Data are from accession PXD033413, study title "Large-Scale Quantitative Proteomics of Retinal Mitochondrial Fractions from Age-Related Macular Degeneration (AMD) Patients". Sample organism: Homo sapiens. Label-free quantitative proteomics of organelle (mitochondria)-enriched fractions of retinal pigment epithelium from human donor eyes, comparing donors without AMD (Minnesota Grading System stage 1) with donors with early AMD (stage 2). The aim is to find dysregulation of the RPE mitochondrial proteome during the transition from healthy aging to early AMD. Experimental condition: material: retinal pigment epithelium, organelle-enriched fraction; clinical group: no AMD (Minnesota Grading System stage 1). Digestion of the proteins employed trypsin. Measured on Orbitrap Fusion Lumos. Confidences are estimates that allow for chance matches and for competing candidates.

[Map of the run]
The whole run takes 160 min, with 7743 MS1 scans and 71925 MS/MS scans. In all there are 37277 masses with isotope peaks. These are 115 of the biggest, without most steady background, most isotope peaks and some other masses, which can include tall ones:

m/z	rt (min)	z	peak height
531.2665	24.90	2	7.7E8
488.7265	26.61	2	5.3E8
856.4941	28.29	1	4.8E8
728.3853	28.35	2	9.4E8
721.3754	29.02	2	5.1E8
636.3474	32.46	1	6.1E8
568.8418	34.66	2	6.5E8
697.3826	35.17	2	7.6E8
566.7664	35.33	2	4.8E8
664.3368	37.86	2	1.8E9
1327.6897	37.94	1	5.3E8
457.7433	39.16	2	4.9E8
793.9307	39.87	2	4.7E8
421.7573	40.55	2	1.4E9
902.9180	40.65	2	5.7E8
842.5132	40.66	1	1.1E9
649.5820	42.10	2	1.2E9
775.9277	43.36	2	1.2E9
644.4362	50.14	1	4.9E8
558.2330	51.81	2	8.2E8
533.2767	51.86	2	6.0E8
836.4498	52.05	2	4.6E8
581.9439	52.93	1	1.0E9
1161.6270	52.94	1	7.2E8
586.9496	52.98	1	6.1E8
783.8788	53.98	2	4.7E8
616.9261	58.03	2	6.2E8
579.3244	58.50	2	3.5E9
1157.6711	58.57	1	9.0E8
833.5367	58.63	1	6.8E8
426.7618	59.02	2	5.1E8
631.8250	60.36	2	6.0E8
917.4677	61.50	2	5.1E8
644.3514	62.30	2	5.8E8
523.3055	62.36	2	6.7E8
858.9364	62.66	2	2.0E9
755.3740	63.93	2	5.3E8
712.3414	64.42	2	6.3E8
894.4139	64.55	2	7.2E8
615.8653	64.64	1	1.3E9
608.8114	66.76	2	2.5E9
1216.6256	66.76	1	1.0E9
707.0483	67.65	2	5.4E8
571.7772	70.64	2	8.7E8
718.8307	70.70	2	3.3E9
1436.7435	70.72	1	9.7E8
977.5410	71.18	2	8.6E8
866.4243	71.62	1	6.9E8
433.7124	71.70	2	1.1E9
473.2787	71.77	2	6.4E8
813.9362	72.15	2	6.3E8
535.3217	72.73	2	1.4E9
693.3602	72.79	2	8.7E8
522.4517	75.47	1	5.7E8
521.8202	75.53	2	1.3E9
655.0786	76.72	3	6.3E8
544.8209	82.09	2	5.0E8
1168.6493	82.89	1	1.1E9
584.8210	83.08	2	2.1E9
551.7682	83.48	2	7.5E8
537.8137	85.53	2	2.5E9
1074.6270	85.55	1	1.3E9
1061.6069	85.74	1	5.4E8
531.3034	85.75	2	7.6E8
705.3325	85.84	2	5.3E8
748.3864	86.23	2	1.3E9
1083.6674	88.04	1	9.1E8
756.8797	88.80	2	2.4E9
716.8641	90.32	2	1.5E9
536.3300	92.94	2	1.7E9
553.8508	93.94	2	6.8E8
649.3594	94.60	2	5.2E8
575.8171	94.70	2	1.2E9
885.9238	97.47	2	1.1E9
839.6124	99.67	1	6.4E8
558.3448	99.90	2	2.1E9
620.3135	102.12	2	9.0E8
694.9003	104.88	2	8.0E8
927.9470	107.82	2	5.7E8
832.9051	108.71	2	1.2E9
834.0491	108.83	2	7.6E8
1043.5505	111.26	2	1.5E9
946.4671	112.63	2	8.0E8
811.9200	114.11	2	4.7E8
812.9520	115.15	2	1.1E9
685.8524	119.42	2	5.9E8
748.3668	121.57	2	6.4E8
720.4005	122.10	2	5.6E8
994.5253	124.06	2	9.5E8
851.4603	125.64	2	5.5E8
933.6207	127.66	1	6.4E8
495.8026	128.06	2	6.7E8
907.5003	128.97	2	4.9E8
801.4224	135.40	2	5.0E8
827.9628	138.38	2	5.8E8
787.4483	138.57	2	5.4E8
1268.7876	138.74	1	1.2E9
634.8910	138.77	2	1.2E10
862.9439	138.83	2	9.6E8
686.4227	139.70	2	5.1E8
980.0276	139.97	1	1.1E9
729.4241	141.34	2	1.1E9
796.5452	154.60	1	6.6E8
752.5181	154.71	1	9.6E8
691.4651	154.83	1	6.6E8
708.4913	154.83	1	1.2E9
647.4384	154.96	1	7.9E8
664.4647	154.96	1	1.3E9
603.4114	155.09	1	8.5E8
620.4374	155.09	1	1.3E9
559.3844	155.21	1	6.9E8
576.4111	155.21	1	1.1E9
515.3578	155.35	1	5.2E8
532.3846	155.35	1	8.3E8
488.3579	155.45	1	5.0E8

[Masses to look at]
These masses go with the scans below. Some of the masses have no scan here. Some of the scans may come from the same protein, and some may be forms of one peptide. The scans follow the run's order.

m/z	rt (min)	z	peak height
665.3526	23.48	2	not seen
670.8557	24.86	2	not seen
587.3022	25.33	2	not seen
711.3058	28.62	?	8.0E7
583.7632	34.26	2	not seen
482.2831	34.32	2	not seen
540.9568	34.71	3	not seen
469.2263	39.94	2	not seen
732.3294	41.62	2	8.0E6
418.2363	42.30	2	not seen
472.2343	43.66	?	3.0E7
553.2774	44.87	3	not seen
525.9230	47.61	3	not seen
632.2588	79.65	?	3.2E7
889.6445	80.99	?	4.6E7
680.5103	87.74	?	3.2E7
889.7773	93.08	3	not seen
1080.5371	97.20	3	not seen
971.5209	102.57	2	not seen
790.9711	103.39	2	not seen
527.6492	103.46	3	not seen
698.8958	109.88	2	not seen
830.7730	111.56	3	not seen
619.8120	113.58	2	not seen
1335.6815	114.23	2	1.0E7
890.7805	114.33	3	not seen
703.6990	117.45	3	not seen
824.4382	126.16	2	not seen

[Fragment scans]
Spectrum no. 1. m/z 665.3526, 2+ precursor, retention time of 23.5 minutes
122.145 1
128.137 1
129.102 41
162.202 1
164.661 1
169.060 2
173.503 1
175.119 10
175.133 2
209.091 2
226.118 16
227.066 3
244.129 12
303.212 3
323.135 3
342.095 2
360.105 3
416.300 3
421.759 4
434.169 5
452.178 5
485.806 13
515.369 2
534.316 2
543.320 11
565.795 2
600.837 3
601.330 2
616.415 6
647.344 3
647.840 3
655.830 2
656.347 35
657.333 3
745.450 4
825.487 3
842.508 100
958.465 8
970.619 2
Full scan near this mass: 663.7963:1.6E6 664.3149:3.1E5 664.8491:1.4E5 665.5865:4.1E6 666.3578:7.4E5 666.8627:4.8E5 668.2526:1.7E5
Fragment assignments: 175.119 [y1 +R] | 303.212 [y2 +K] | 416.300 [y3 +I] | 515.369 [y4 +V] | 616.415 [y5 +T] | 745.450 [y6 +E] | 842.508 [y7 +P] | 421.759 [y7^2] | 970.619 [y8 +K] | 485.806 [y8^2] | 543.320 [y9^2 +D] | 600.837 [y10^2 +D] | 360.105 [b3 +EDD] | 825.487 [y7-NH3] | 534.316 [y9-H2O^2] | 227.066 [b2-H2O] | 342.095 [b3-H2O] | 656.347 [parent-H2O^2] | 244.129 [internal DK]
Interpretation: EDDKPETVIKR 0.99
Source protein: GTP:AMP phosphotransferase AK3, mitochondrial (AK3, Q9UIJ7)

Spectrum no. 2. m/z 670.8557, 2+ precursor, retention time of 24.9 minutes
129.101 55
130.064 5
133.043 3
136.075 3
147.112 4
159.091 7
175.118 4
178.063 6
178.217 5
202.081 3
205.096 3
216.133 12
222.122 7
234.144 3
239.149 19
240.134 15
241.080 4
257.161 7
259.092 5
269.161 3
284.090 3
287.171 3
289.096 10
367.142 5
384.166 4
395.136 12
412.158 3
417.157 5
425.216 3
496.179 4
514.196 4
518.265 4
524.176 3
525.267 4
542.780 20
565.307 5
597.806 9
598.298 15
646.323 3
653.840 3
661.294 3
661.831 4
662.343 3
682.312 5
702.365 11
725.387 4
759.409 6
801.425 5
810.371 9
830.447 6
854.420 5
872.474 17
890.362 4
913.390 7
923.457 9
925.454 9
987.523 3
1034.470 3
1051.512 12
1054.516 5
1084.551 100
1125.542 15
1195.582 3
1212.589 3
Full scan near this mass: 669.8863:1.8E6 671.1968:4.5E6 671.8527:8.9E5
Fragment assignments: 175.118 [y1 +R] | 565.307 [y4 +NIY] | 702.365 [y5 +H] | 801.425 [y6 +V] | 872.474 [y7 +A] | 1084.551 [y9 +PD] | 542.780 [y9^2] | 1212.589 [y10 +Q] | 257.161 [b2 +KQ] | 1195.582 [y10-NH3] | 597.806 [y10-H2O^2] | 598.298 [y10-NH3^2] | 239.149 [b2-H2O] | 240.134 [b2-NH3] | 662.343 [parent-NH3^2] | 136.075 [immonium Y]
Interpretation: KQPDAVHNIYR 0.99
Source protein: Oxysterol-binding protein-related protein 1 (OSBPL1A, Q9BXW6)
Likely also present: SKAEAESLYQSK, charge 2, m/z 670.84; its peaks: 147.112 [y1] | 216.133 [b2] | 234.144 [y2] | 287.171 [b3] | 525.267 [y4] | 854.420 [y7] | 925.454 [y8] | 1125.542 [y10]

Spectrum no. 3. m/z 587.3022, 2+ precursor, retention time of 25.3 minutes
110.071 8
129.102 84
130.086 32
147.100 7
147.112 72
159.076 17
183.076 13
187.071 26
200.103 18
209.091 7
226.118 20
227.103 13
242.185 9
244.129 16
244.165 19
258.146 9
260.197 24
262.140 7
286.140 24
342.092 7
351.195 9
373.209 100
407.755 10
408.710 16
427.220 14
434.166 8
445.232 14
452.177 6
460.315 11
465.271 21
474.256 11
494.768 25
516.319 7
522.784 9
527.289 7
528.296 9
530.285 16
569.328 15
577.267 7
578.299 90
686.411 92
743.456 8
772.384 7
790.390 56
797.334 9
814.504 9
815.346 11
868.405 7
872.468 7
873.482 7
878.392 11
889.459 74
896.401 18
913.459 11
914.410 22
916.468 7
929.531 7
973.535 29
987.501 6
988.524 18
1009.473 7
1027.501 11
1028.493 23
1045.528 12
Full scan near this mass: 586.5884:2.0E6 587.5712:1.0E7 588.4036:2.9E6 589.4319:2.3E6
Relative to scan 1, this peptide measures about 156.10 Da lighter. Moved by the same mass: that scan's y2 to 147.112 (y1 here), y3 to 260.197 (y2 here), y5 to 460.315 (y4 here), y7 to 686.411 (y6 here), y8 to 814.504 (y7 here).
Fragment assignments: 147.112 [y1 +K] | 260.197 [y2 +I] | 460.315 [y4 +TV] | 686.411 [y6 +PE] | 814.504 [y7 +K] | 407.755 [y7^2] | 929.531 [y8 +D] | 465.271 [y8^2] | 522.784 [y9^2 +D] | 815.346 [b7] | 914.410 [b8 +V] | 1027.501 [b9 +I] | 129.102 [y1-H2O] | 130.086 [y1-NH3] | 242.185 [y2-H2O] | 342.092 [b3-H2O] | 797.334 [b7-H2O] | 896.401 [b8-H2O] | 1009.473 [b9-H2O] | 578.299 [parent-H2O^2] | 427.220 [internal PETV]
Interpretation: EDDKPETVIK 0.99
Source protein: GTP:AMP phosphotransferase AK3, mitochondrial (AK3, Q9UIJ7)

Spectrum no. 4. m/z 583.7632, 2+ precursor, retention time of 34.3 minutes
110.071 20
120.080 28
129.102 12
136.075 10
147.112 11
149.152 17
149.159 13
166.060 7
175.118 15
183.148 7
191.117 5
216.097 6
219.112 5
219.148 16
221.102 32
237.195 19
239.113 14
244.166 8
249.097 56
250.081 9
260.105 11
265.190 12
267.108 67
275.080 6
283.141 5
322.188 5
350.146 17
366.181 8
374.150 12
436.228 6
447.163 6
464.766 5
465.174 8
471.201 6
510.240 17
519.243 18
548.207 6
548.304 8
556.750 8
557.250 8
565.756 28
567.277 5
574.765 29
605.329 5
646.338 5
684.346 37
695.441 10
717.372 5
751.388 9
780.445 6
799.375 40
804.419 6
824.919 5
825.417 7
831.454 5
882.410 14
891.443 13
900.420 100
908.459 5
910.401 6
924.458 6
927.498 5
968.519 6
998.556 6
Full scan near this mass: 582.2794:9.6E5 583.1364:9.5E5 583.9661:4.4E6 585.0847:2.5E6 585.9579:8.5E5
Fragment assignments: 175.118 [y1 +R] | 322.188 [y2 +F] | 436.228 [y3 +N] | 684.346 [y5 +TF] | 799.375 [y6 +D] | 900.420 [y7 +T] | 519.243 [y8^2 +H] | 267.108 [b2 +EH] | 882.410 [y7-H2O] | 510.240 [y8-H2O^2] | 249.097 [b2-H2O] | 350.146 [b3-H2O] | 465.174 [b4-H2O] | 239.113 [a2] | 574.765 [parent-H2O^2] | 110.071 [immonium H] | 120.080 [immonium F]
Interpretation: EHTDTFNFR 0.99
Source protein: Prostaglandin F2 receptor negative regulator (PTGFRN, Q9P2B2)

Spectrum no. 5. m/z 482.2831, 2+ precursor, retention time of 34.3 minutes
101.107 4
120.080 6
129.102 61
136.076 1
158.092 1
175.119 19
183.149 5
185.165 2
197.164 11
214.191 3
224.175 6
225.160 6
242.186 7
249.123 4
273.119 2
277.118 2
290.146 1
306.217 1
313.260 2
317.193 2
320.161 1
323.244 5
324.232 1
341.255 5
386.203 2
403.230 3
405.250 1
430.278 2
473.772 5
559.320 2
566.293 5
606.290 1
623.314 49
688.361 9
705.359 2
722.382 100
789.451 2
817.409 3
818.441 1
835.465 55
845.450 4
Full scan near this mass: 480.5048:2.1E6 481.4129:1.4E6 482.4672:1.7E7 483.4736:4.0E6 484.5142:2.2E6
Fragment assignments: 175.119 [y1 +R] | 290.146 [y2 +D] | 403.230 [y3 +L] | 566.293 [y4 +Y] | 623.314 [y5 +G] | 722.382 [y6 +V] | 835.465 [y7 +L] | 242.186 [b2 +KL] | 341.255 [b3 +V] | 789.451 [b7] | 158.092 [y1-NH3] | 273.119 [y2-NH3] | 386.203 [y3-NH3] | 606.290 [y5-NH3] | 705.359 [y6-NH3] | 818.441 [y7-NH3] | 224.175 [b2-H2O] | 225.160 [b2-NH3] | 323.244 [b3-H2O] | 324.232 [b3-NH3] | 101.107 [a1] | 214.191 [a2] | 313.260 [a3] | 473.772 [parent-NH3^2] | 320.161 [internal VGY] | 136.076 [immonium Y]
Interpretation: KLVGYLDR 0.99
Source protein: Prosaposin (PSAP, P07602)
Likely also present: FEEELAAR, charge 2, m/z 482.74; its peaks: 277.118 [b2] | 317.193 [y3] | 430.278 [y4] | 559.320 [y5] | 688.361 [y6] | 817.409 [y7]

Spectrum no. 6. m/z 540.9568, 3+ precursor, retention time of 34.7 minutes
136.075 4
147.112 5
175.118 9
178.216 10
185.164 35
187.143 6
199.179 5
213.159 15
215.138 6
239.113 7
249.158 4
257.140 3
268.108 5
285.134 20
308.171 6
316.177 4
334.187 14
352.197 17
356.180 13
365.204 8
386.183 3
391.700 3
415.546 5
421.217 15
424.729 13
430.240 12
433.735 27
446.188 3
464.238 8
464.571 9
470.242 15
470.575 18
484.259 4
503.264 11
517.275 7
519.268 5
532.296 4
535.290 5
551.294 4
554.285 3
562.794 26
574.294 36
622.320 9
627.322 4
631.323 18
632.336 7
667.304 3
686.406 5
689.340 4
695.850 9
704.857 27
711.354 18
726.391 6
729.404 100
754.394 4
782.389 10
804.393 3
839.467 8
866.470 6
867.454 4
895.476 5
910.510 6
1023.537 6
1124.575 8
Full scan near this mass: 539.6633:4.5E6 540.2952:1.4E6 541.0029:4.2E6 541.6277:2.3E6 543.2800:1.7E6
Fragment assignments: 175.118 [y1 +R] | 430.240 [y4 +PTG] | 517.275 [y5 +S] | 574.294 [y6 +G] | 711.354 [y7 +H] | 356.180 [y7^2] | 782.389 [y8 +A] | 391.700 [y8^2] | 895.476 [y9 +L] | 1023.537 [y10 +Q] | 1124.575 [y11 +T] | 562.794 [y11^2] | 631.323 [y12^2 +H] | 421.217 [y12^3] | 704.857 [y13^2 +F] | 470.242 [y13^3] | 754.394 [y14^2 +V] | 213.159 [b2 +LV] | 726.391 [b6] | 839.467 [b7 +L] | 910.510 [b8 +A] | 503.264 [y10-H2O^2] | 554.285 [y11-NH3^2] | 622.320 [y12-H2O^2] | 695.850 [y13-H2O^2] | 185.164 [a2] | 535.290 [parent-NH3^3] | 239.113 [internal HT] | 257.140 [internal FH-CO] | 285.134 [internal FH] | 386.183 [internal FHT] | 470.575 [y13^3+i]
Interpretation: LVFHTQLAHGSPTGR 0.99
Source protein: PDZ domain-containing protein GIPC1 (GIPC1, O14908)

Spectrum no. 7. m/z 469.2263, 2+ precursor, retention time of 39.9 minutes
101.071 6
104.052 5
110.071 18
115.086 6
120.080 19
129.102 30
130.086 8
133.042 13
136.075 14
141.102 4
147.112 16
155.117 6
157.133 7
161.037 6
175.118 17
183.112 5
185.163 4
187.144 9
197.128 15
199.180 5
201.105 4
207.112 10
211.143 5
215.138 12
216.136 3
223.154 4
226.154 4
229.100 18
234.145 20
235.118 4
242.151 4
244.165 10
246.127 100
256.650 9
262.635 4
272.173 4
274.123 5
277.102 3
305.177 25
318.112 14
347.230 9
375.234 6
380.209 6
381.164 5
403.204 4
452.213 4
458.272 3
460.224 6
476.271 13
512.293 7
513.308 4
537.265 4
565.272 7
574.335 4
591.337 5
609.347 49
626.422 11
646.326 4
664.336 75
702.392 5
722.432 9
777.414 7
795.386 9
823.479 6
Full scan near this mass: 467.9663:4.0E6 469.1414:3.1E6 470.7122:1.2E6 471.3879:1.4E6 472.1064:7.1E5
Fragment assignments: 147.112 [y1 +K] | 234.145 [y2 +S] | 347.230 [y3 +L] | 476.271 [y4 +E] | 664.336 [y6 +GM] | 777.414 [y7 +I] | 274.123 [b2 +C(cam)I] | 129.102 [y1-H2O] | 130.086 [y1-NH3] | 216.136 [y2-H2O] | 646.326 [y6-H2O] | 380.209 [y7-H2O^2] | 133.042 [a1] | 246.127 [a2] | 460.224 [parent-H2O^2] | 318.112 [internal GME] | 104.052 [immonium M]
Interpretation: C(cam)IGMELSK 0.99
Source protein: Oxysterol-binding protein-related protein 1 (OSBPL1A, Q9BXW6)

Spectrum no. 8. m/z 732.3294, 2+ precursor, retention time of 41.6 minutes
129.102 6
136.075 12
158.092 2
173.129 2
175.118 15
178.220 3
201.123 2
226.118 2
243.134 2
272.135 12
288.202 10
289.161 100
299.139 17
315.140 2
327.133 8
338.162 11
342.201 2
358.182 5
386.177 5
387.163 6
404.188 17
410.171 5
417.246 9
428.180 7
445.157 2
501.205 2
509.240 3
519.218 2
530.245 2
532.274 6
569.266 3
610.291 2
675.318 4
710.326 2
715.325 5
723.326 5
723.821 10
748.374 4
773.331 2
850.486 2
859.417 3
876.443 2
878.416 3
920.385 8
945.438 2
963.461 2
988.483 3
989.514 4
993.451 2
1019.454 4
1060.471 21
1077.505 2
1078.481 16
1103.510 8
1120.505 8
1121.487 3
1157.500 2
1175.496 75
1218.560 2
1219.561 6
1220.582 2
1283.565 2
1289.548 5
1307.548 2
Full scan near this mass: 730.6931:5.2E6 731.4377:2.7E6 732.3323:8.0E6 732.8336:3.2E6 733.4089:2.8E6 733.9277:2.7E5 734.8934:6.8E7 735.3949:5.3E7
Fragment assignments: none
Interpretation: not identified

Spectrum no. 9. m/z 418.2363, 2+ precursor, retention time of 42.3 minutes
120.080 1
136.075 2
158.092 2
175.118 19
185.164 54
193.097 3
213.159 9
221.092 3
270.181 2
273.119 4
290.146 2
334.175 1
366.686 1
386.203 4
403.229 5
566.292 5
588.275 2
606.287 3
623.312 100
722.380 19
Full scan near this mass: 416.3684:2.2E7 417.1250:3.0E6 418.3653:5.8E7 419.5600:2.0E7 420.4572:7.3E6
Relative to scan 5, the neutral mass is about 128.09 Da lighter. Recurring here: that scan's y1, y2, y3, y4, y5 and y6. Moved by the same mass: that scan's b3 to 213.159 (b2 here).
Fragment assignments: 175.118 [y1 +R] | 290.146 [y2 +D] | 403.229 [y3 +L] | 566.292 [y4 +Y] | 623.312 [y5 +G] | 722.380 [y6 +V] | 213.159 [b2 +LV] | 270.181 [b3 +G] | 158.092 [y1-NH3] | 273.119 [y2-NH3] | 386.203 [y3-NH3] | 606.287 [y5-NH3] | 185.164 [a2] | 193.097 [internal GY-CO] | 221.092 [internal GY] | 334.175 [internal GYL] | 136.075 [immonium Y]
Interpretation: LVGYLDR 0.99
Source protein: Prosaposin (PSAP, P07602)

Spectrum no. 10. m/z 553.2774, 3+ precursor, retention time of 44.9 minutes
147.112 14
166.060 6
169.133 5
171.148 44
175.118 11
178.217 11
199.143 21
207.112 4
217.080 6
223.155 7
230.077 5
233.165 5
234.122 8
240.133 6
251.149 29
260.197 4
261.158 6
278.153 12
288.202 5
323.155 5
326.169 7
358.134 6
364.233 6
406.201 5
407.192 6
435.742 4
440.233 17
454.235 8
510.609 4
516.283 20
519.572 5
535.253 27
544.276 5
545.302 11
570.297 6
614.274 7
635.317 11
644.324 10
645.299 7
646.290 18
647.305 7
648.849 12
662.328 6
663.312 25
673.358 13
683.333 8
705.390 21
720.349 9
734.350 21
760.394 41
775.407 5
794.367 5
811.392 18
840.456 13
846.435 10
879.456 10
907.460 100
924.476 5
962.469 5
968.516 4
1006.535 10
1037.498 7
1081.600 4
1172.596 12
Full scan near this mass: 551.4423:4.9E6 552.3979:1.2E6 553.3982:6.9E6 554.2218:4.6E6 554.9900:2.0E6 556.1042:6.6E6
Fragment assignments: 147.112 [y1 +K] | 278.153 [y2 +M] | 407.192 [y3 +E] | 535.253 [y5 +GA] | 663.312 [y6 +Q] | 734.350 [y7 +A] | 1172.596 [y11] | 230.077 [b2 +ND] | 358.134 [b3 +Q] | 811.392 [b7] | 406.201 [b7^2] | 924.476 [b8 +L] | 645.299 [y6-H2O] | 646.290 [y6-NH3] | 323.155 [y6-H2O^2] | 794.367 [b7-NH3] | 326.169 [internal PLD]
Interpretation: NDQKPLDLAQGAEMK 0.99
Source protein: Oxysterol-binding protein-related protein 1 (OSBPL1A, Q9BXW6)
Likely also present: LHISQLQHENSILK, charge 3, m/z 553.98; its peaks: 251.149 [b2] | 260.197 [y2] | 364.233 [b3] | 840.456 [y7] | 968.516 [y8] | 1081.600 [y9]

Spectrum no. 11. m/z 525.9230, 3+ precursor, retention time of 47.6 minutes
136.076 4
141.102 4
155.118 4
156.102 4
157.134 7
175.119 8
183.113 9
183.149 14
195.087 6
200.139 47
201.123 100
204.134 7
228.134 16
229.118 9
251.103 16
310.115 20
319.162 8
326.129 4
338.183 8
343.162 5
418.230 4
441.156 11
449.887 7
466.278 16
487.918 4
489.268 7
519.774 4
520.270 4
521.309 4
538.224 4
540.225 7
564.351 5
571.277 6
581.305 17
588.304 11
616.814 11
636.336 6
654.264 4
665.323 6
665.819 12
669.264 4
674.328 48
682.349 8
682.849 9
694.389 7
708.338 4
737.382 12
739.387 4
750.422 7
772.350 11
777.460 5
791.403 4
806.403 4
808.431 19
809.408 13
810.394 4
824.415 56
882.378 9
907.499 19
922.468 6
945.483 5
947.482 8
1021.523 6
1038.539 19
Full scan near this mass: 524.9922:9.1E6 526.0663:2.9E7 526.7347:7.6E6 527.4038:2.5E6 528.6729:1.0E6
Fragment assignments: 175.119 [y1 +R] | 338.183 [y2 +Y] | 466.278 [y3 +K] | 581.305 [y4 +D] | 694.389 [y5 +L] | 808.431 [y6 +N] | 907.499 [y7 +V] | 1038.539 [y8 +M] | 519.774 [y8^2] | 588.304 [y9^2 +H] | 616.814 [y10^2 +G] | 674.328 [y11^2 +D] | 449.887 [y11^3] | 229.118 [b2 +DI] | 538.224 [b5 +DGH] | 669.264 [b6 +M] | 882.378 [b8 +VN] | 791.403 [y6-NH3] | 1021.523 [y8-NH3] | 665.323 [y11-H2O^2] | 665.819 [y11-NH3^2] | 201.123 [a2] | 195.087 [internal GH] | 200.139 [internal NL-CO] | 228.134 [internal NL] | 310.115 [internal DGH] | 326.129 [internal GHM] | 343.162 [internal NLD] | 441.156 [internal DGHM] | 136.076 [immonium Y]
Interpretation: DIDGHMVNLDKYR 0.99
Source protein: Phospholipid hydroperoxide glutathione peroxidase GPX4 (GPX4, P36969)

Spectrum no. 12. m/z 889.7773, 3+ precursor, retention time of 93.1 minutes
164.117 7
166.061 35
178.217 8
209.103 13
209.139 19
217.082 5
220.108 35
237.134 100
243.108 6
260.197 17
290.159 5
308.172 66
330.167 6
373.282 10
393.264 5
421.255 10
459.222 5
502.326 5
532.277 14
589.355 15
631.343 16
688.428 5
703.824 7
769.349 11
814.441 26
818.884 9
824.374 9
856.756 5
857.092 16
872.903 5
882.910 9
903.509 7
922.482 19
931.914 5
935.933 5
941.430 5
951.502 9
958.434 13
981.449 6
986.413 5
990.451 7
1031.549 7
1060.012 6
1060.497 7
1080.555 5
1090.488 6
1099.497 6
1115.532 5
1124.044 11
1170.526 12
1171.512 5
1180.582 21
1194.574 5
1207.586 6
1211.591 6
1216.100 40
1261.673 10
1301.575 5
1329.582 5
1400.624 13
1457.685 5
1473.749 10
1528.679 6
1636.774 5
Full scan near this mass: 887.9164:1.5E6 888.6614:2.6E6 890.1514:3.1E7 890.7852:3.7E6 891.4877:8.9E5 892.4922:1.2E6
Fragment assignments: 260.197 [y2 +IK] | 373.282 [y3 +L] | 502.326 [y4 +E] | 589.355 [y5 +S] | 688.428 [y6 +V] | 903.509 [y8 +NT] | 1261.673 [y11 +MVQ] | 631.343 [y11^2] | 1473.749 [y13 +PD] | 922.482 [y16^2 +VRD] | 1060.012 [y18^2 +C(cam)D] | 1124.044 [y19^2 +Q] | 1180.582 [y20^2 +I] | 1216.100 [y21^2 +A] | 856.756 [y22^3 +H] | 237.134 [b2 +VH] | 308.172 [b3 +A] | 421.255 [b4 +I] | 824.374 [b7 +QC(cam)D] | 1194.574 [b10 +VRD] | 703.824 [b12^2 +PD] | 769.349 [b13^2 +M] | 1636.774 [b14 +V] | 818.884 [b14^2] | 882.910 [b15^2 +Q] | 990.451 [b17^2 +NT] | 1115.532 [y19-NH3^2] | 1207.586 [y21-NH3^2] | 290.159 [b3-H2O] | 981.449 [b17-H2O^2] | 209.139 [a2] | 209.103 [internal HA] | 217.082 [internal SE] | 243.108 [internal QN] | 330.167 [internal SEL]
Interpretation: VHAIQC(cam)DVRDPDMVQNTVSELIK 0.99
Source protein: 2,4-dienoyl-CoA reductase [(3E)-enoyl-CoA-producing], mitochondrial (DECR1, Q16698)

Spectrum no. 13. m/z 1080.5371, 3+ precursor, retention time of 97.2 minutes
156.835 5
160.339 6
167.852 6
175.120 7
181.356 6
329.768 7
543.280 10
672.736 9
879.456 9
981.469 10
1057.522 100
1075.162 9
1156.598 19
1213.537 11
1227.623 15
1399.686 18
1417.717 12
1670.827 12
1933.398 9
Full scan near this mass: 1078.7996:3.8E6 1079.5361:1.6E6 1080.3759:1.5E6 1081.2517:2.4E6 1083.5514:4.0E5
Fragment assignments: 175.120 [y1 +R] | 1057.522 [y9] | 1156.598 [y10 +V] | 1227.623 [y11 +A] | 1399.686 [y13 +GD] | 1670.827 [y16 +GTL] | 543.280 [b5]
Interpretation: IDNTVEITPTSNGQVGTLGDAVPTEQLQGER 0.60 or other 0.40
Source protein: Solute carrier family 22 member 17 (SLC22A17, Q8WUG5), if the peptide is right

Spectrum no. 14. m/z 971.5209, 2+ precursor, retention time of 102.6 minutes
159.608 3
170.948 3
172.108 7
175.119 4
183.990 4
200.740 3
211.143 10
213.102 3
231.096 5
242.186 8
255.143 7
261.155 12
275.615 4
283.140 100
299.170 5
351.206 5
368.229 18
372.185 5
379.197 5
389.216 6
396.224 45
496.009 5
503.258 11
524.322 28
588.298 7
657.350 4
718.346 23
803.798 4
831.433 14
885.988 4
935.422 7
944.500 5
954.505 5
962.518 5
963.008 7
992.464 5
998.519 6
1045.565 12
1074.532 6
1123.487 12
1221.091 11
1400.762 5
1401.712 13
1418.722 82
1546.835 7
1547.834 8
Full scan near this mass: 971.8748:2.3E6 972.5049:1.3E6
Fragment assignments: none
Interpretation: no confident match

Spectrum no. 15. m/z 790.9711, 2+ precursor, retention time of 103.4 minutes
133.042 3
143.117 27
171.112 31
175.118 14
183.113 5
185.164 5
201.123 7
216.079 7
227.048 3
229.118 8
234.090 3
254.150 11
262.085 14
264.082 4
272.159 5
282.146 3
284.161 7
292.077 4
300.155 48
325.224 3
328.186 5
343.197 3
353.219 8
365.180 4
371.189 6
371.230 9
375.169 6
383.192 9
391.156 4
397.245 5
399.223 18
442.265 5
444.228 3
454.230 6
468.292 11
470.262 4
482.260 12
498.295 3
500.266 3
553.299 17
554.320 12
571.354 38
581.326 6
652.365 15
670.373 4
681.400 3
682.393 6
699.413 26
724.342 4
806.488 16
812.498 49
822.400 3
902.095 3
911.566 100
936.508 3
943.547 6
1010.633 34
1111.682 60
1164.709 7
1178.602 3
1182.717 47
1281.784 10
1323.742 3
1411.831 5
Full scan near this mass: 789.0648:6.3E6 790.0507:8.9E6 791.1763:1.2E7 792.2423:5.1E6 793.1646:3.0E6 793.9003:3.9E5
Fragment assignments: 175.118 [y1 +R] | 571.354 [y5] | 699.413 [y6 +Q] | 812.498 [y7 +I] | 911.566 [y8 +V] | 1010.633 [y9 +V] | 1111.682 [y10 +T] | 1182.717 [y11 +A] | 1281.784 [y12 +V] | 171.112 [b2 +AV] | 300.155 [b3 +E] | 399.223 [b4 +V] | 470.262 [b5 +A] | 670.373 [b7 +TV] | 681.400 [y6-H2O] | 682.393 [y6-NH3] | 1164.709 [y11-H2O] | 282.146 [b3-H2O] | 553.299 [b6-H2O] | 652.365 [b7-H2O] | 143.117 [a2] | 272.159 [a3] | 371.230 [a4] | 442.265 [a5] | 183.113 [internal TV-H2O] | 201.123 [internal TV] | 229.118 [internal VE] | 284.161 [internal PSV] | 328.186 [internal VEV] | 397.245 [internal PSVL]
Interpretation: AVEVATVVIQPSVLR 0.99
Source protein: Prostaglandin F2 receptor negative regulator (PTGFRN, Q9P2B2)

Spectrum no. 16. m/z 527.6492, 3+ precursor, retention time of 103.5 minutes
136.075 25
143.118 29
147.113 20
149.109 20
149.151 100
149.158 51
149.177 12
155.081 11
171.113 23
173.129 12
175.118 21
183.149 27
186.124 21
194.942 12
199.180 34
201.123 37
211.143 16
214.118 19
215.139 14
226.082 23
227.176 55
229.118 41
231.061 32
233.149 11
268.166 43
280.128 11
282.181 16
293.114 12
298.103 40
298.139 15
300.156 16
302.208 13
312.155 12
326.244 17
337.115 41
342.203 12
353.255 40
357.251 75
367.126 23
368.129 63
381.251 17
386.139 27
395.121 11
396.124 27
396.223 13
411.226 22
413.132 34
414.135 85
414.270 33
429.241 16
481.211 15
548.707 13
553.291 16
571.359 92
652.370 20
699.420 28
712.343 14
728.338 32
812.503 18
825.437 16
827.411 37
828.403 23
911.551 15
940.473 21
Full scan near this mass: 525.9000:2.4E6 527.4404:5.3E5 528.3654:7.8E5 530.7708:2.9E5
The same neutral mass as scan 15, in a different charge state and at about the same time. Shared peaks include scan 15's b2, b3, y1, y5, y6 and y7.
Fragment assignments: 175.118 [y1 +R] | 571.359 [y5] | 699.420 [y6 +Q] | 812.503 [y7 +I] | 171.113 [b2 +AV] | 300.156 [b3 +E] | 553.291 [b6-H2O] | 652.370 [b7-H2O] | 143.118 [a2]
Interpretation: AVEVATVVIQPSVLR 0.99
Source protein: Prostaglandin F2 receptor negative regulator (PTGFRN, Q9P2B2)

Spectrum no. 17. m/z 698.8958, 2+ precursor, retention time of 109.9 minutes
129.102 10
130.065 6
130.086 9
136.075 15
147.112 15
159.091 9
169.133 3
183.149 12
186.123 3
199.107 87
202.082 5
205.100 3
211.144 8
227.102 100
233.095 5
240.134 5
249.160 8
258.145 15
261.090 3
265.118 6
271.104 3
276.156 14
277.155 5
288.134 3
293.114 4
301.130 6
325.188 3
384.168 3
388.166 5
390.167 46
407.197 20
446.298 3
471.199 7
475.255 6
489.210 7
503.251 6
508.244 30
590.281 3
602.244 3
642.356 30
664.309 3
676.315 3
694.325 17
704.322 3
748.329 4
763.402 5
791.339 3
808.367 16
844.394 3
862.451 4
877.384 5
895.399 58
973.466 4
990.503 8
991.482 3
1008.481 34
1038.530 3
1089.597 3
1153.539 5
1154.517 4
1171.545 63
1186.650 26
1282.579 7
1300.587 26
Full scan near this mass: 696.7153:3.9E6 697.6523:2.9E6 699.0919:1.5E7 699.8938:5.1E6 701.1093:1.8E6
Fragment assignments: 147.112 [y1 +K] | 446.298 [y4 +SLV] | 763.402 [y7 +AMD] | 1089.597 [y10 +VQV] | 1186.650 [y11 +P] | 642.356 [y12^2 +P] | 211.144 [b2 +LP] | 1038.530 [b10] | 129.102 [y1-H2O] | 130.086 [y1-NH3] | 183.149 [a2]
Interpretation: LPPVQVAMDSLVK 0.90
Source protein: Hydroxyacid-oxoacid transhydrogenase, mitochondrial (ADHFE1, Q8IWW8)

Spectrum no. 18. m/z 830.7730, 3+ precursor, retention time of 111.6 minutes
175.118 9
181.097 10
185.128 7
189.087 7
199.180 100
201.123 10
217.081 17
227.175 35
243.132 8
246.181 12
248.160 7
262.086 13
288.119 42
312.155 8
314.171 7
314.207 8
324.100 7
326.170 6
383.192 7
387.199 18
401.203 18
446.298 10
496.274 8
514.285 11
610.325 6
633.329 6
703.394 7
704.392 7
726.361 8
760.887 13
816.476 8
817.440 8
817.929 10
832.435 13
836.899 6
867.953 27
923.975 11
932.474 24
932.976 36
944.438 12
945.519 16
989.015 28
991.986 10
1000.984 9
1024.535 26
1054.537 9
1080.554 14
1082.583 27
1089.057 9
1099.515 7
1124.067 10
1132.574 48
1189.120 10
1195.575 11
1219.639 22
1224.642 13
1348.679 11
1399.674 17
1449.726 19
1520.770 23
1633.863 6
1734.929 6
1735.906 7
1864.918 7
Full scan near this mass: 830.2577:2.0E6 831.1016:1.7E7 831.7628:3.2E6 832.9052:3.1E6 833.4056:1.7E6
Fragment assignments: 246.181 [y2 +VK] | 446.298 [y4 +SL] | 703.394 [y6 +EQ] | 816.476 [y7 +L] | 945.519 [y8 +E] | 1082.583 [y9 +H] | 1219.639 [y10 +H] | 610.325 [y10^2] | 1348.679 [y11 +E] | 1449.726 [y12 +T] | 1520.770 [y13 +A] | 760.887 [y13^2] | 1633.863 [y14 +L] | 817.440 [y14^2] | 867.953 [y15^2 +T] | 932.474 [y16^2 +E] | 989.015 [y17^2 +L] | 1024.535 [y18^2 +A] | 1089.057 [y19^2 +E] | 1132.574 [y20^2 +S] | 1189.120 [y21^2 +L] | 227.175 [b2 +IL] | 314.207 [b3 +S] | 514.285 [b5 +EA] | 1080.554 [y19-NH3^2] | 1124.067 [y20-NH3^2] | 496.274 [b5-H2O] | 199.180 [a2] | 185.128 [internal AL] | 189.087 [internal SE-CO] | 201.123 [internal LS] | 217.081 [internal SE] | 243.132 [internal LE] | 288.119 [internal SEA] | 314.171 [internal EAL] | 401.203 [internal LSEA] | 932.976 [y16^2+i]
Interpretation: ILSEALETLATEHHELEQSLVK 0.99
Source protein: Oxysterol-binding protein-related protein 1 (OSBPL1A, Q9BXW6)

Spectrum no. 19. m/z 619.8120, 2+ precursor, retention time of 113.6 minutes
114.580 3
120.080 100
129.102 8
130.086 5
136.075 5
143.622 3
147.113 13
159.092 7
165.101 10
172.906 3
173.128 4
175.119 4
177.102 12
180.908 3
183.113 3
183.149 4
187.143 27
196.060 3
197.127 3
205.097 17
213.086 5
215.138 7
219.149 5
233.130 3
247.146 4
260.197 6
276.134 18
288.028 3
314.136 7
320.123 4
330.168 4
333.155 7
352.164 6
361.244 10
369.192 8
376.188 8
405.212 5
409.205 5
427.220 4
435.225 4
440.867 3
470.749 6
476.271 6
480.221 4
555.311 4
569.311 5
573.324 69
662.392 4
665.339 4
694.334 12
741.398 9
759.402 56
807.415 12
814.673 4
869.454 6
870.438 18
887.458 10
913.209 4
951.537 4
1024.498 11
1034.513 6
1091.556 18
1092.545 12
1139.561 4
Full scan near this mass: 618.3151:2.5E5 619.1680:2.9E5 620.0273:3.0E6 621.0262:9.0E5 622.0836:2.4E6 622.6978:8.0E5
Fragment assignments: 147.113 [y1 +K] | 260.197 [y2 +L] | 361.244 [y3 +T] | 476.271 [y4 +D] | 573.324 [y5 +P] | 759.402 [y6 +W] | 887.458 [y7 +Q] | 1091.556 [y9 +GF] | 205.097 [b2 +FG] | 352.164 [b3 +F] | 480.221 [b4 +Q] | 129.102 [y1-H2O] | 130.086 [y1-NH3] | 555.311 [y5-H2O] | 741.398 [y6-H2O] | 869.454 [y7-H2O] | 870.438 [y7-NH3] | 435.225 [y7-H2O^2] | 177.102 [a2] | 187.143 [internal TL-CO] | 197.127 [internal TL-H2O] | 213.086 [internal PD] | 215.138 [internal TL] | 276.134 [internal FQ] | 314.136 [internal PDT] | 330.168 [internal DTL] | 333.155 [internal GFQ] | 427.220 [internal PDTL] | 120.080 [immonium F] | 159.092 [immonium W]
Interpretation: FGFQWPDTLK 0.99
Source protein: Frizzled-1 (FZD1, Q9UP38)

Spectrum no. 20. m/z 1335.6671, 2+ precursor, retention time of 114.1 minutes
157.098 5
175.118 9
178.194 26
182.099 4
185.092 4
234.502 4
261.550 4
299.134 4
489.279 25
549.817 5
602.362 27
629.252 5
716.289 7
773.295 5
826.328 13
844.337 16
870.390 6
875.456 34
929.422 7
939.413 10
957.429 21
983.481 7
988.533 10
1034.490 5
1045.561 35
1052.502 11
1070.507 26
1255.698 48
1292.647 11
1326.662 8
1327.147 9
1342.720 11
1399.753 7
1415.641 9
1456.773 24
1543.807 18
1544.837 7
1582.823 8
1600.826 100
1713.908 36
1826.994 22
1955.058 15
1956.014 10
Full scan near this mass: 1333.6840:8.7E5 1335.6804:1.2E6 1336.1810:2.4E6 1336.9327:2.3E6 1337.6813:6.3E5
Fragment assignments: 175.118 [y1 +R] | 489.279 [y5] | 602.362 [y6 +I] | 875.456 [y9 +GTD] | 988.533 [y10 +L] | 1045.561 [y11 +G] | 1255.698 [y13 +PL] | 1342.720 [y14 +S] | 1399.753 [y15 +G] | 1456.773 [y16 +G] | 1543.807 [y17 +S] | 1600.826 [y18 +G] | 1713.908 [y19 +I] | 1826.994 [y20 +L] | 1955.058 [y22 +GA] | 185.092 [b2 +SP] | 299.134 [b4 +GG] | 716.289 [b9] | 773.295 [b10 +G] | 844.337 [b11 +A] | 957.429 [b12 +L] | 1070.507 [b13 +I] | 1415.641 [b18] | 1582.823 [y18-H2O] | 826.328 [b11-H2O] | 939.413 [b12-H2O] | 1052.502 [b13-H2O] | 157.098 [a2] | 1326.662 [parent-H2O^2] | 1327.147 [parent-NH3^2]
Interpretation: SPGGSSGGEGALIGSGGSPLGLGTDIGGSIR 0.99
Source protein: Fatty-acid amide hydrolase 1 (FAAH, O00519)

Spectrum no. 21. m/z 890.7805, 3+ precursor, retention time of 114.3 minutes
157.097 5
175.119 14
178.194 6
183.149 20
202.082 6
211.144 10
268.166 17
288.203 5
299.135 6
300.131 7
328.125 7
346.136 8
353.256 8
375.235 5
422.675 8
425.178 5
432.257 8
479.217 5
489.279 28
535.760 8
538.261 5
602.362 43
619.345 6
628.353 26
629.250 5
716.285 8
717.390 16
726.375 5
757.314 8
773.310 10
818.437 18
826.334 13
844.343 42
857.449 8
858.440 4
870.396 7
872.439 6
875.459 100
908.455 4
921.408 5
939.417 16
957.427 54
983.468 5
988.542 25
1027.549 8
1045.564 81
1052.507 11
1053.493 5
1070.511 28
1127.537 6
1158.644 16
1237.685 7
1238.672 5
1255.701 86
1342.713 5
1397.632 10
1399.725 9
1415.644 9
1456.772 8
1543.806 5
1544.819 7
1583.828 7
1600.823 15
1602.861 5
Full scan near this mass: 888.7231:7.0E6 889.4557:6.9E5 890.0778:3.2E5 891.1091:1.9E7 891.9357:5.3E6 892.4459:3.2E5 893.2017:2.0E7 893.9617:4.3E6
The same neutral mass as scan 20, in a different charge state and at about the same time. Recurring here: scan 20's y6, y9, y10, y11, y13, y16, y17 and y18.
Fragment assignments: 175.119 [y1 +R] | 288.203 [y2 +I] | 375.235 [y3 +S] | 432.257 [y4 +G] | 489.279 [y5 +G] | 602.362 [y6 +I] | 717.390 [y7 +D] | 818.437 [y8 +T] | 875.459 [y9 +G] | 988.542 [y10 +L] | 1045.564 [y11 +G] | 1158.644 [y12 +L] | 1255.701 [y13 +P] | 628.353 [y13^2] | 1456.772 [y16 +GGS] | 1543.806 [y17 +S] | 1600.823 [y18 +G] | 299.135 [b4] | 716.285 [b9] | 773.310 [b10 +G] | 844.343 [b11 +A] | 957.427 [b12 +L] | 1070.511 [b13 +I] | 1127.537 [b14 +G] | 1415.644 [b18] | 1027.549 [y11-H2O] | 1237.685 [y13-H2O] | 1238.672 [y13-NH3] | 619.345 [y13-H2O^2] | 826.334 [b11-H2O] | 939.417 [b12-H2O] | 1052.507 [b13-H2O] | 1397.632 [b18-H2O] | 157.097 [a2] | 183.149 [internal PL-CO] | 202.082 [internal GGS] | 211.144 [internal PL] | 268.166 [internal PLG] | 1544.819 [y17+i]
Interpretation: SPGGSSGGEGALIGSGGSPLGLGTDIGGSIR 0.99
Source protein: Fatty-acid amide hydrolase 1 (FAAH, O00519)

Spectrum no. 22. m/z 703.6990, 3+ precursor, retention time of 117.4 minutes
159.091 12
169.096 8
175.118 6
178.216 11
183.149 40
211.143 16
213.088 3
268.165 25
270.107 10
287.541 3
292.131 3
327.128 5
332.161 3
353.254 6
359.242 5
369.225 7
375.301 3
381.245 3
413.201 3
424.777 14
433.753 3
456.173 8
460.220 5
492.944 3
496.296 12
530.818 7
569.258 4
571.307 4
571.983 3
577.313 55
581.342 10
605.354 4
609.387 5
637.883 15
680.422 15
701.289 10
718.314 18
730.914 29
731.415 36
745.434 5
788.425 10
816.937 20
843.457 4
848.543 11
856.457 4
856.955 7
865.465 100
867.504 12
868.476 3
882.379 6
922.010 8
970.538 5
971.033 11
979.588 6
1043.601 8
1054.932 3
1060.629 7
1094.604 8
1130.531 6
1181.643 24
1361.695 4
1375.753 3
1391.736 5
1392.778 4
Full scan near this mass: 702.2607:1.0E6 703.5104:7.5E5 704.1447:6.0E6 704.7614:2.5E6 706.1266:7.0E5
Fragment assignments: 175.118 [y1 +R] | 359.242 [y3 +AL] | 496.296 [y4 +H] | 609.387 [y5 +I] | 680.422 [y6 +A] | 433.753 [y7^2 +W] | 979.588 [y8 +I] | 1094.604 [y9 +D] | 1181.643 [y10 +S] | 169.096 [b2 +PA] | 332.161 [b3 +Y] | 460.220 [b4 +Q] | 718.314 [b7 +GSN] | 1130.531 [b11] | 788.425 [y14-NH3^2] | 816.937 [y15-NH3^2] | 701.289 [b7-NH3] | 413.201 [internal PISD] | 159.091 [immonium W]
Interpretation: PAYQGSNPISDIWAIHALR 0.99
Source protein: Hydroxyacid-oxoacid transhydrogenase, mitochondrial (ADHFE1, Q8IWW8)

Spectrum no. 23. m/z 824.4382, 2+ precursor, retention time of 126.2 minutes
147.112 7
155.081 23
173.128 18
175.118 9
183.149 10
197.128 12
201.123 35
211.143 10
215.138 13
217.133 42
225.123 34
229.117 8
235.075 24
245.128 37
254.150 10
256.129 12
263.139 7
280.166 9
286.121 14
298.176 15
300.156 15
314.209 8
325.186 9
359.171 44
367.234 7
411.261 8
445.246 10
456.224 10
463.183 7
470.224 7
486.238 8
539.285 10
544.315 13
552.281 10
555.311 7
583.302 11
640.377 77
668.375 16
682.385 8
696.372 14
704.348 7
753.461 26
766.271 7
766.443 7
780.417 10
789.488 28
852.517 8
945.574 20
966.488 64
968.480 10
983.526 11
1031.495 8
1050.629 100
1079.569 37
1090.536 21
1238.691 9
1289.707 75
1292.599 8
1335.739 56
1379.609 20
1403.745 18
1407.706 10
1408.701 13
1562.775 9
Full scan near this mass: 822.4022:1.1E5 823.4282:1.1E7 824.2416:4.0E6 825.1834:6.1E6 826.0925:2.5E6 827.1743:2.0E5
Fragment assignments: 175.118 [y1 +R] | 780.417 [y6] | 966.488 [y8 +GE] | 1079.569 [y9 +L] | 1289.707 [y11 +PL] | 1403.745 [y12 +N] | 245.128 [b2 +PF] | 359.171 [b3 +N] | 456.224 [b4 +P] | 682.385 [b6 +LL] | 552.281 [b5-NH3] | 217.133 [a2] | 300.156 [internal LGE] | 325.186 [internal NPL]
Interpretation: PFNPLLGETYELVR 0.99
Source protein: Oxysterol-binding protein-related protein 1 (OSBPL1A, Q9BXW6)

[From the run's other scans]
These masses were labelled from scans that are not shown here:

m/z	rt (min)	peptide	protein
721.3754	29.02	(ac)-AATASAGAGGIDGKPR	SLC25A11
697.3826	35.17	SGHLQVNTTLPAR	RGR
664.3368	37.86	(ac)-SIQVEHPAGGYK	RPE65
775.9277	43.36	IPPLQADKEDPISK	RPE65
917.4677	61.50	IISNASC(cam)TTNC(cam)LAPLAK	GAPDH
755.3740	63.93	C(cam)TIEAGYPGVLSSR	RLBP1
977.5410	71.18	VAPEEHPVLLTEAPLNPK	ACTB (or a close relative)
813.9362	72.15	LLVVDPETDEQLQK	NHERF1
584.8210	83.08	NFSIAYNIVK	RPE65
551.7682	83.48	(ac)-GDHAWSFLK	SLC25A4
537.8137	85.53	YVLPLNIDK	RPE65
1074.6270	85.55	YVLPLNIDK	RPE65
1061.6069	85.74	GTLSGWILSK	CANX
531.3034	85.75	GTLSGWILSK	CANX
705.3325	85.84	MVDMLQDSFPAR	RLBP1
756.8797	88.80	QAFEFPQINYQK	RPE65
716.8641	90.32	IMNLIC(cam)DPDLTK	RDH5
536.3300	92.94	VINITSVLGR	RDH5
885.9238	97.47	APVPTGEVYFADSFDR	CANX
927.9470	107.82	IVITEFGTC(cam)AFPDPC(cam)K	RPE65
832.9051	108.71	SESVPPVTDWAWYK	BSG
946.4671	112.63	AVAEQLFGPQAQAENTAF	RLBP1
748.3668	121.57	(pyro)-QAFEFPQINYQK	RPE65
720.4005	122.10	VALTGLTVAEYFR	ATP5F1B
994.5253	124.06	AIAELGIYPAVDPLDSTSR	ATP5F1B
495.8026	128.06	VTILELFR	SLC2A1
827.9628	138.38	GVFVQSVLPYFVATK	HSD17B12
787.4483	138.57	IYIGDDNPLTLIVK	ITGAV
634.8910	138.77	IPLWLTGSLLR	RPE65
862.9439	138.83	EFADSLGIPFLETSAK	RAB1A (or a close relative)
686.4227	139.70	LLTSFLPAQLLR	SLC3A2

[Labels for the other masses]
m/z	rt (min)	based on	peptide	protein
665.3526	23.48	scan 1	EDDKPETVIKR	AK3
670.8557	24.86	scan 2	KQPDAVHNIYR	OSBPL1A
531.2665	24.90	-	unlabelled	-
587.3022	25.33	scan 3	EDDKPETVIK	AK3
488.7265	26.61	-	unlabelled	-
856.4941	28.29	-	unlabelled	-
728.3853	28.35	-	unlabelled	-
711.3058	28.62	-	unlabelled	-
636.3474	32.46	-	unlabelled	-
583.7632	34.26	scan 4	EHTDTFNFR	PTGFRN
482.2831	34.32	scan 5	KLVGYLDR	PSAP
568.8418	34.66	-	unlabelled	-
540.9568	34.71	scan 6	LVFHTQLAHGSPTGR	GIPC1
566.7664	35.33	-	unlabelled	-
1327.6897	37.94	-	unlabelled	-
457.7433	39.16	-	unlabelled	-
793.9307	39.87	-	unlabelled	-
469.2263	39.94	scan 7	C(cam)IGMELSK	OSBPL1A
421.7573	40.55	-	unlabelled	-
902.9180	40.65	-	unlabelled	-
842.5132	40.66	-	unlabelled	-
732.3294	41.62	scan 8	unlabelled	-
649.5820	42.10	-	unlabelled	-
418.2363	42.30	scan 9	LVGYLDR	PSAP
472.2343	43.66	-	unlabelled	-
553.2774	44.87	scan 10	NDQKPLDLAQGAEMK	OSBPL1A
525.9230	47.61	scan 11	DIDGHMVNLDKYR	GPX4
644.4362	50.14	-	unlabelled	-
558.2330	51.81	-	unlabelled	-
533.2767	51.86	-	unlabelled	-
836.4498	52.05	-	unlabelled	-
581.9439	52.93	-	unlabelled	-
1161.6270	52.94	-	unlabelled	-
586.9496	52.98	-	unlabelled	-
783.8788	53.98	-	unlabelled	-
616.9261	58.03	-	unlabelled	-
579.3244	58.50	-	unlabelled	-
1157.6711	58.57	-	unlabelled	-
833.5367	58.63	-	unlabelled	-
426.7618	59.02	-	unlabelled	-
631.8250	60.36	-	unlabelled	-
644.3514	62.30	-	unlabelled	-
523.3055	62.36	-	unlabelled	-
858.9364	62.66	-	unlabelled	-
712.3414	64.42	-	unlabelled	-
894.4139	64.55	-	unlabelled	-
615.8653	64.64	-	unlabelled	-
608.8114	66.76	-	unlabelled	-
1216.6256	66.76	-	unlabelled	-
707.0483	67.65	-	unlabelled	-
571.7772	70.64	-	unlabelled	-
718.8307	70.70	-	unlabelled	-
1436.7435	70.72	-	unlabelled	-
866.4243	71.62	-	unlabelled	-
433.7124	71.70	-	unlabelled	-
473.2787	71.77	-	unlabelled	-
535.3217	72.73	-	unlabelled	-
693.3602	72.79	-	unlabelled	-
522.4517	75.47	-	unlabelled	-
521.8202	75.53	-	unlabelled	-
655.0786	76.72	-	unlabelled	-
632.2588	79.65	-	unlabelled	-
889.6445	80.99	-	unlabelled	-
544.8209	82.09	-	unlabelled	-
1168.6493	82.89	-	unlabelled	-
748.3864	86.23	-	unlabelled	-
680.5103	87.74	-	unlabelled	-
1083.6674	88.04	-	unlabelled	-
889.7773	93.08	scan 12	VHAIQC(cam)DVRDPDMVQNTVSELIK	DECR1
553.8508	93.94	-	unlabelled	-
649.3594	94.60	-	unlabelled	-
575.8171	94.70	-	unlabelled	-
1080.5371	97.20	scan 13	IDNTVEITPTSNGQVGTLGDAVPTEQLQGER (uncertain)	SLC22A17, if the peptide is right
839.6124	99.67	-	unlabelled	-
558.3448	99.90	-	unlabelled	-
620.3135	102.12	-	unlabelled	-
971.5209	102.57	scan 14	unlabelled	-
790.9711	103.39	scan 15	AVEVATVVIQPSVLR	PTGFRN
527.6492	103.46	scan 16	AVEVATVVIQPSVLR	PTGFRN
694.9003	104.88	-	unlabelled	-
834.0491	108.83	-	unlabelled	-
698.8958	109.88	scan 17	LPPVQVAMDSLVK	ADHFE1
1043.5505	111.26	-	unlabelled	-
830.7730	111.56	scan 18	ILSEALETLATEHHELEQSLVK	OSBPL1A
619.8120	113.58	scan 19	FGFQWPDTLK	FZD1
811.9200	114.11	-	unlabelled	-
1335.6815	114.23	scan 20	SPGGSSGGEGALIGSGGSPLGLGTDIGGSIR	FAAH
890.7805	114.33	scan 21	SPGGSSGGEGALIGSGGSPLGLGTDIGGSIR	FAAH
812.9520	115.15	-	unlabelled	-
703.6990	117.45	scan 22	PAYQGSNPISDIWAIHALR	ADHFE1
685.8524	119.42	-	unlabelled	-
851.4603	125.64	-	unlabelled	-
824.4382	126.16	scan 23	PFNPLLGETYELVR	OSBPL1A
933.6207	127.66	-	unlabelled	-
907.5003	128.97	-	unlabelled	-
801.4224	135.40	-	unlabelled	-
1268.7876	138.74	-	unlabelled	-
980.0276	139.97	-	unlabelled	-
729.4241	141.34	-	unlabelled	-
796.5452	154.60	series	likely a PEG-type polymer or detergent, one of a series 44.026 Da apart in neutral mass	-
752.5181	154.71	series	likely a PEG-type polymer or detergent, one of a series 44.026 Da apart in neutral mass	-
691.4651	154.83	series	likely a PEG-type polymer or detergent, one of a series 44.026 Da apart in neutral mass	-
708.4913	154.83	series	likely a PEG-type polymer or detergent, one of a series 44.026 Da apart in neutral mass	-
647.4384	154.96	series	likely a PEG-type polymer or detergent, one of a series 44.026 Da apart in neutral mass	-
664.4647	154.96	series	likely a PEG-type polymer or detergent, one of a series 44.026 Da apart in neutral mass	-
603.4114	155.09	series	likely a PEG-type polymer or detergent, one of a series 44.026 Da apart in neutral mass	-
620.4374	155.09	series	likely a PEG-type polymer or detergent, one of a series 44.026 Da apart in neutral mass	-
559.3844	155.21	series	likely a PEG-type polymer or detergent, one of a series 44.026 Da apart in neutral mass	-
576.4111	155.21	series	likely a PEG-type polymer or detergent, one of a series 44.026 Da apart in neutral mass	-
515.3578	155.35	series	likely a PEG-type polymer or detergent, one of a series 44.026 Da apart in neutral mass	-
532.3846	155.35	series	likely a PEG-type polymer or detergent, one of a series 44.026 Da apart in neutral mass	-
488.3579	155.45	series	likely a PEG-type polymer or detergent, one of a series 44.026 Da apart in neutral mass	-

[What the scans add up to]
- Scans 1 and 3: 2 peptides of GTP:AMP phosphotransferase AK3, mitochondrial (AK3, Q9UIJ7). These scans cover residues 162-172 of its 227 residues.
- Scans 2, 7, 10, 18 and 23: 5 peptides of Oxysterol-binding protein-related protein 1 (OSBPL1A, Q9BXW6). These scans cover residues 208-222, 268-278, 442-463, 556-563 and 624-637 of its 950 residues.
- Scans 4, 15 and 16: 2 peptides of Prostaglandin F2 receptor negative regulator (PTGFRN, Q9P2B2). These scans cover residues 266-280 and 493-501 of its 879 residues.
- Scans 5 and 9: 2 peptides of Prosaposin (PSAP, P07602). These scans cover residues 414-421 of its 524 residues.
- Scans 17 and 22: 2 peptides of Hydroxyacid-oxoacid transhydrogenase, mitochondrial (ADHFE1, Q8IWW8). These scans cover residues 87-99 and 270-288 of its 467 residues.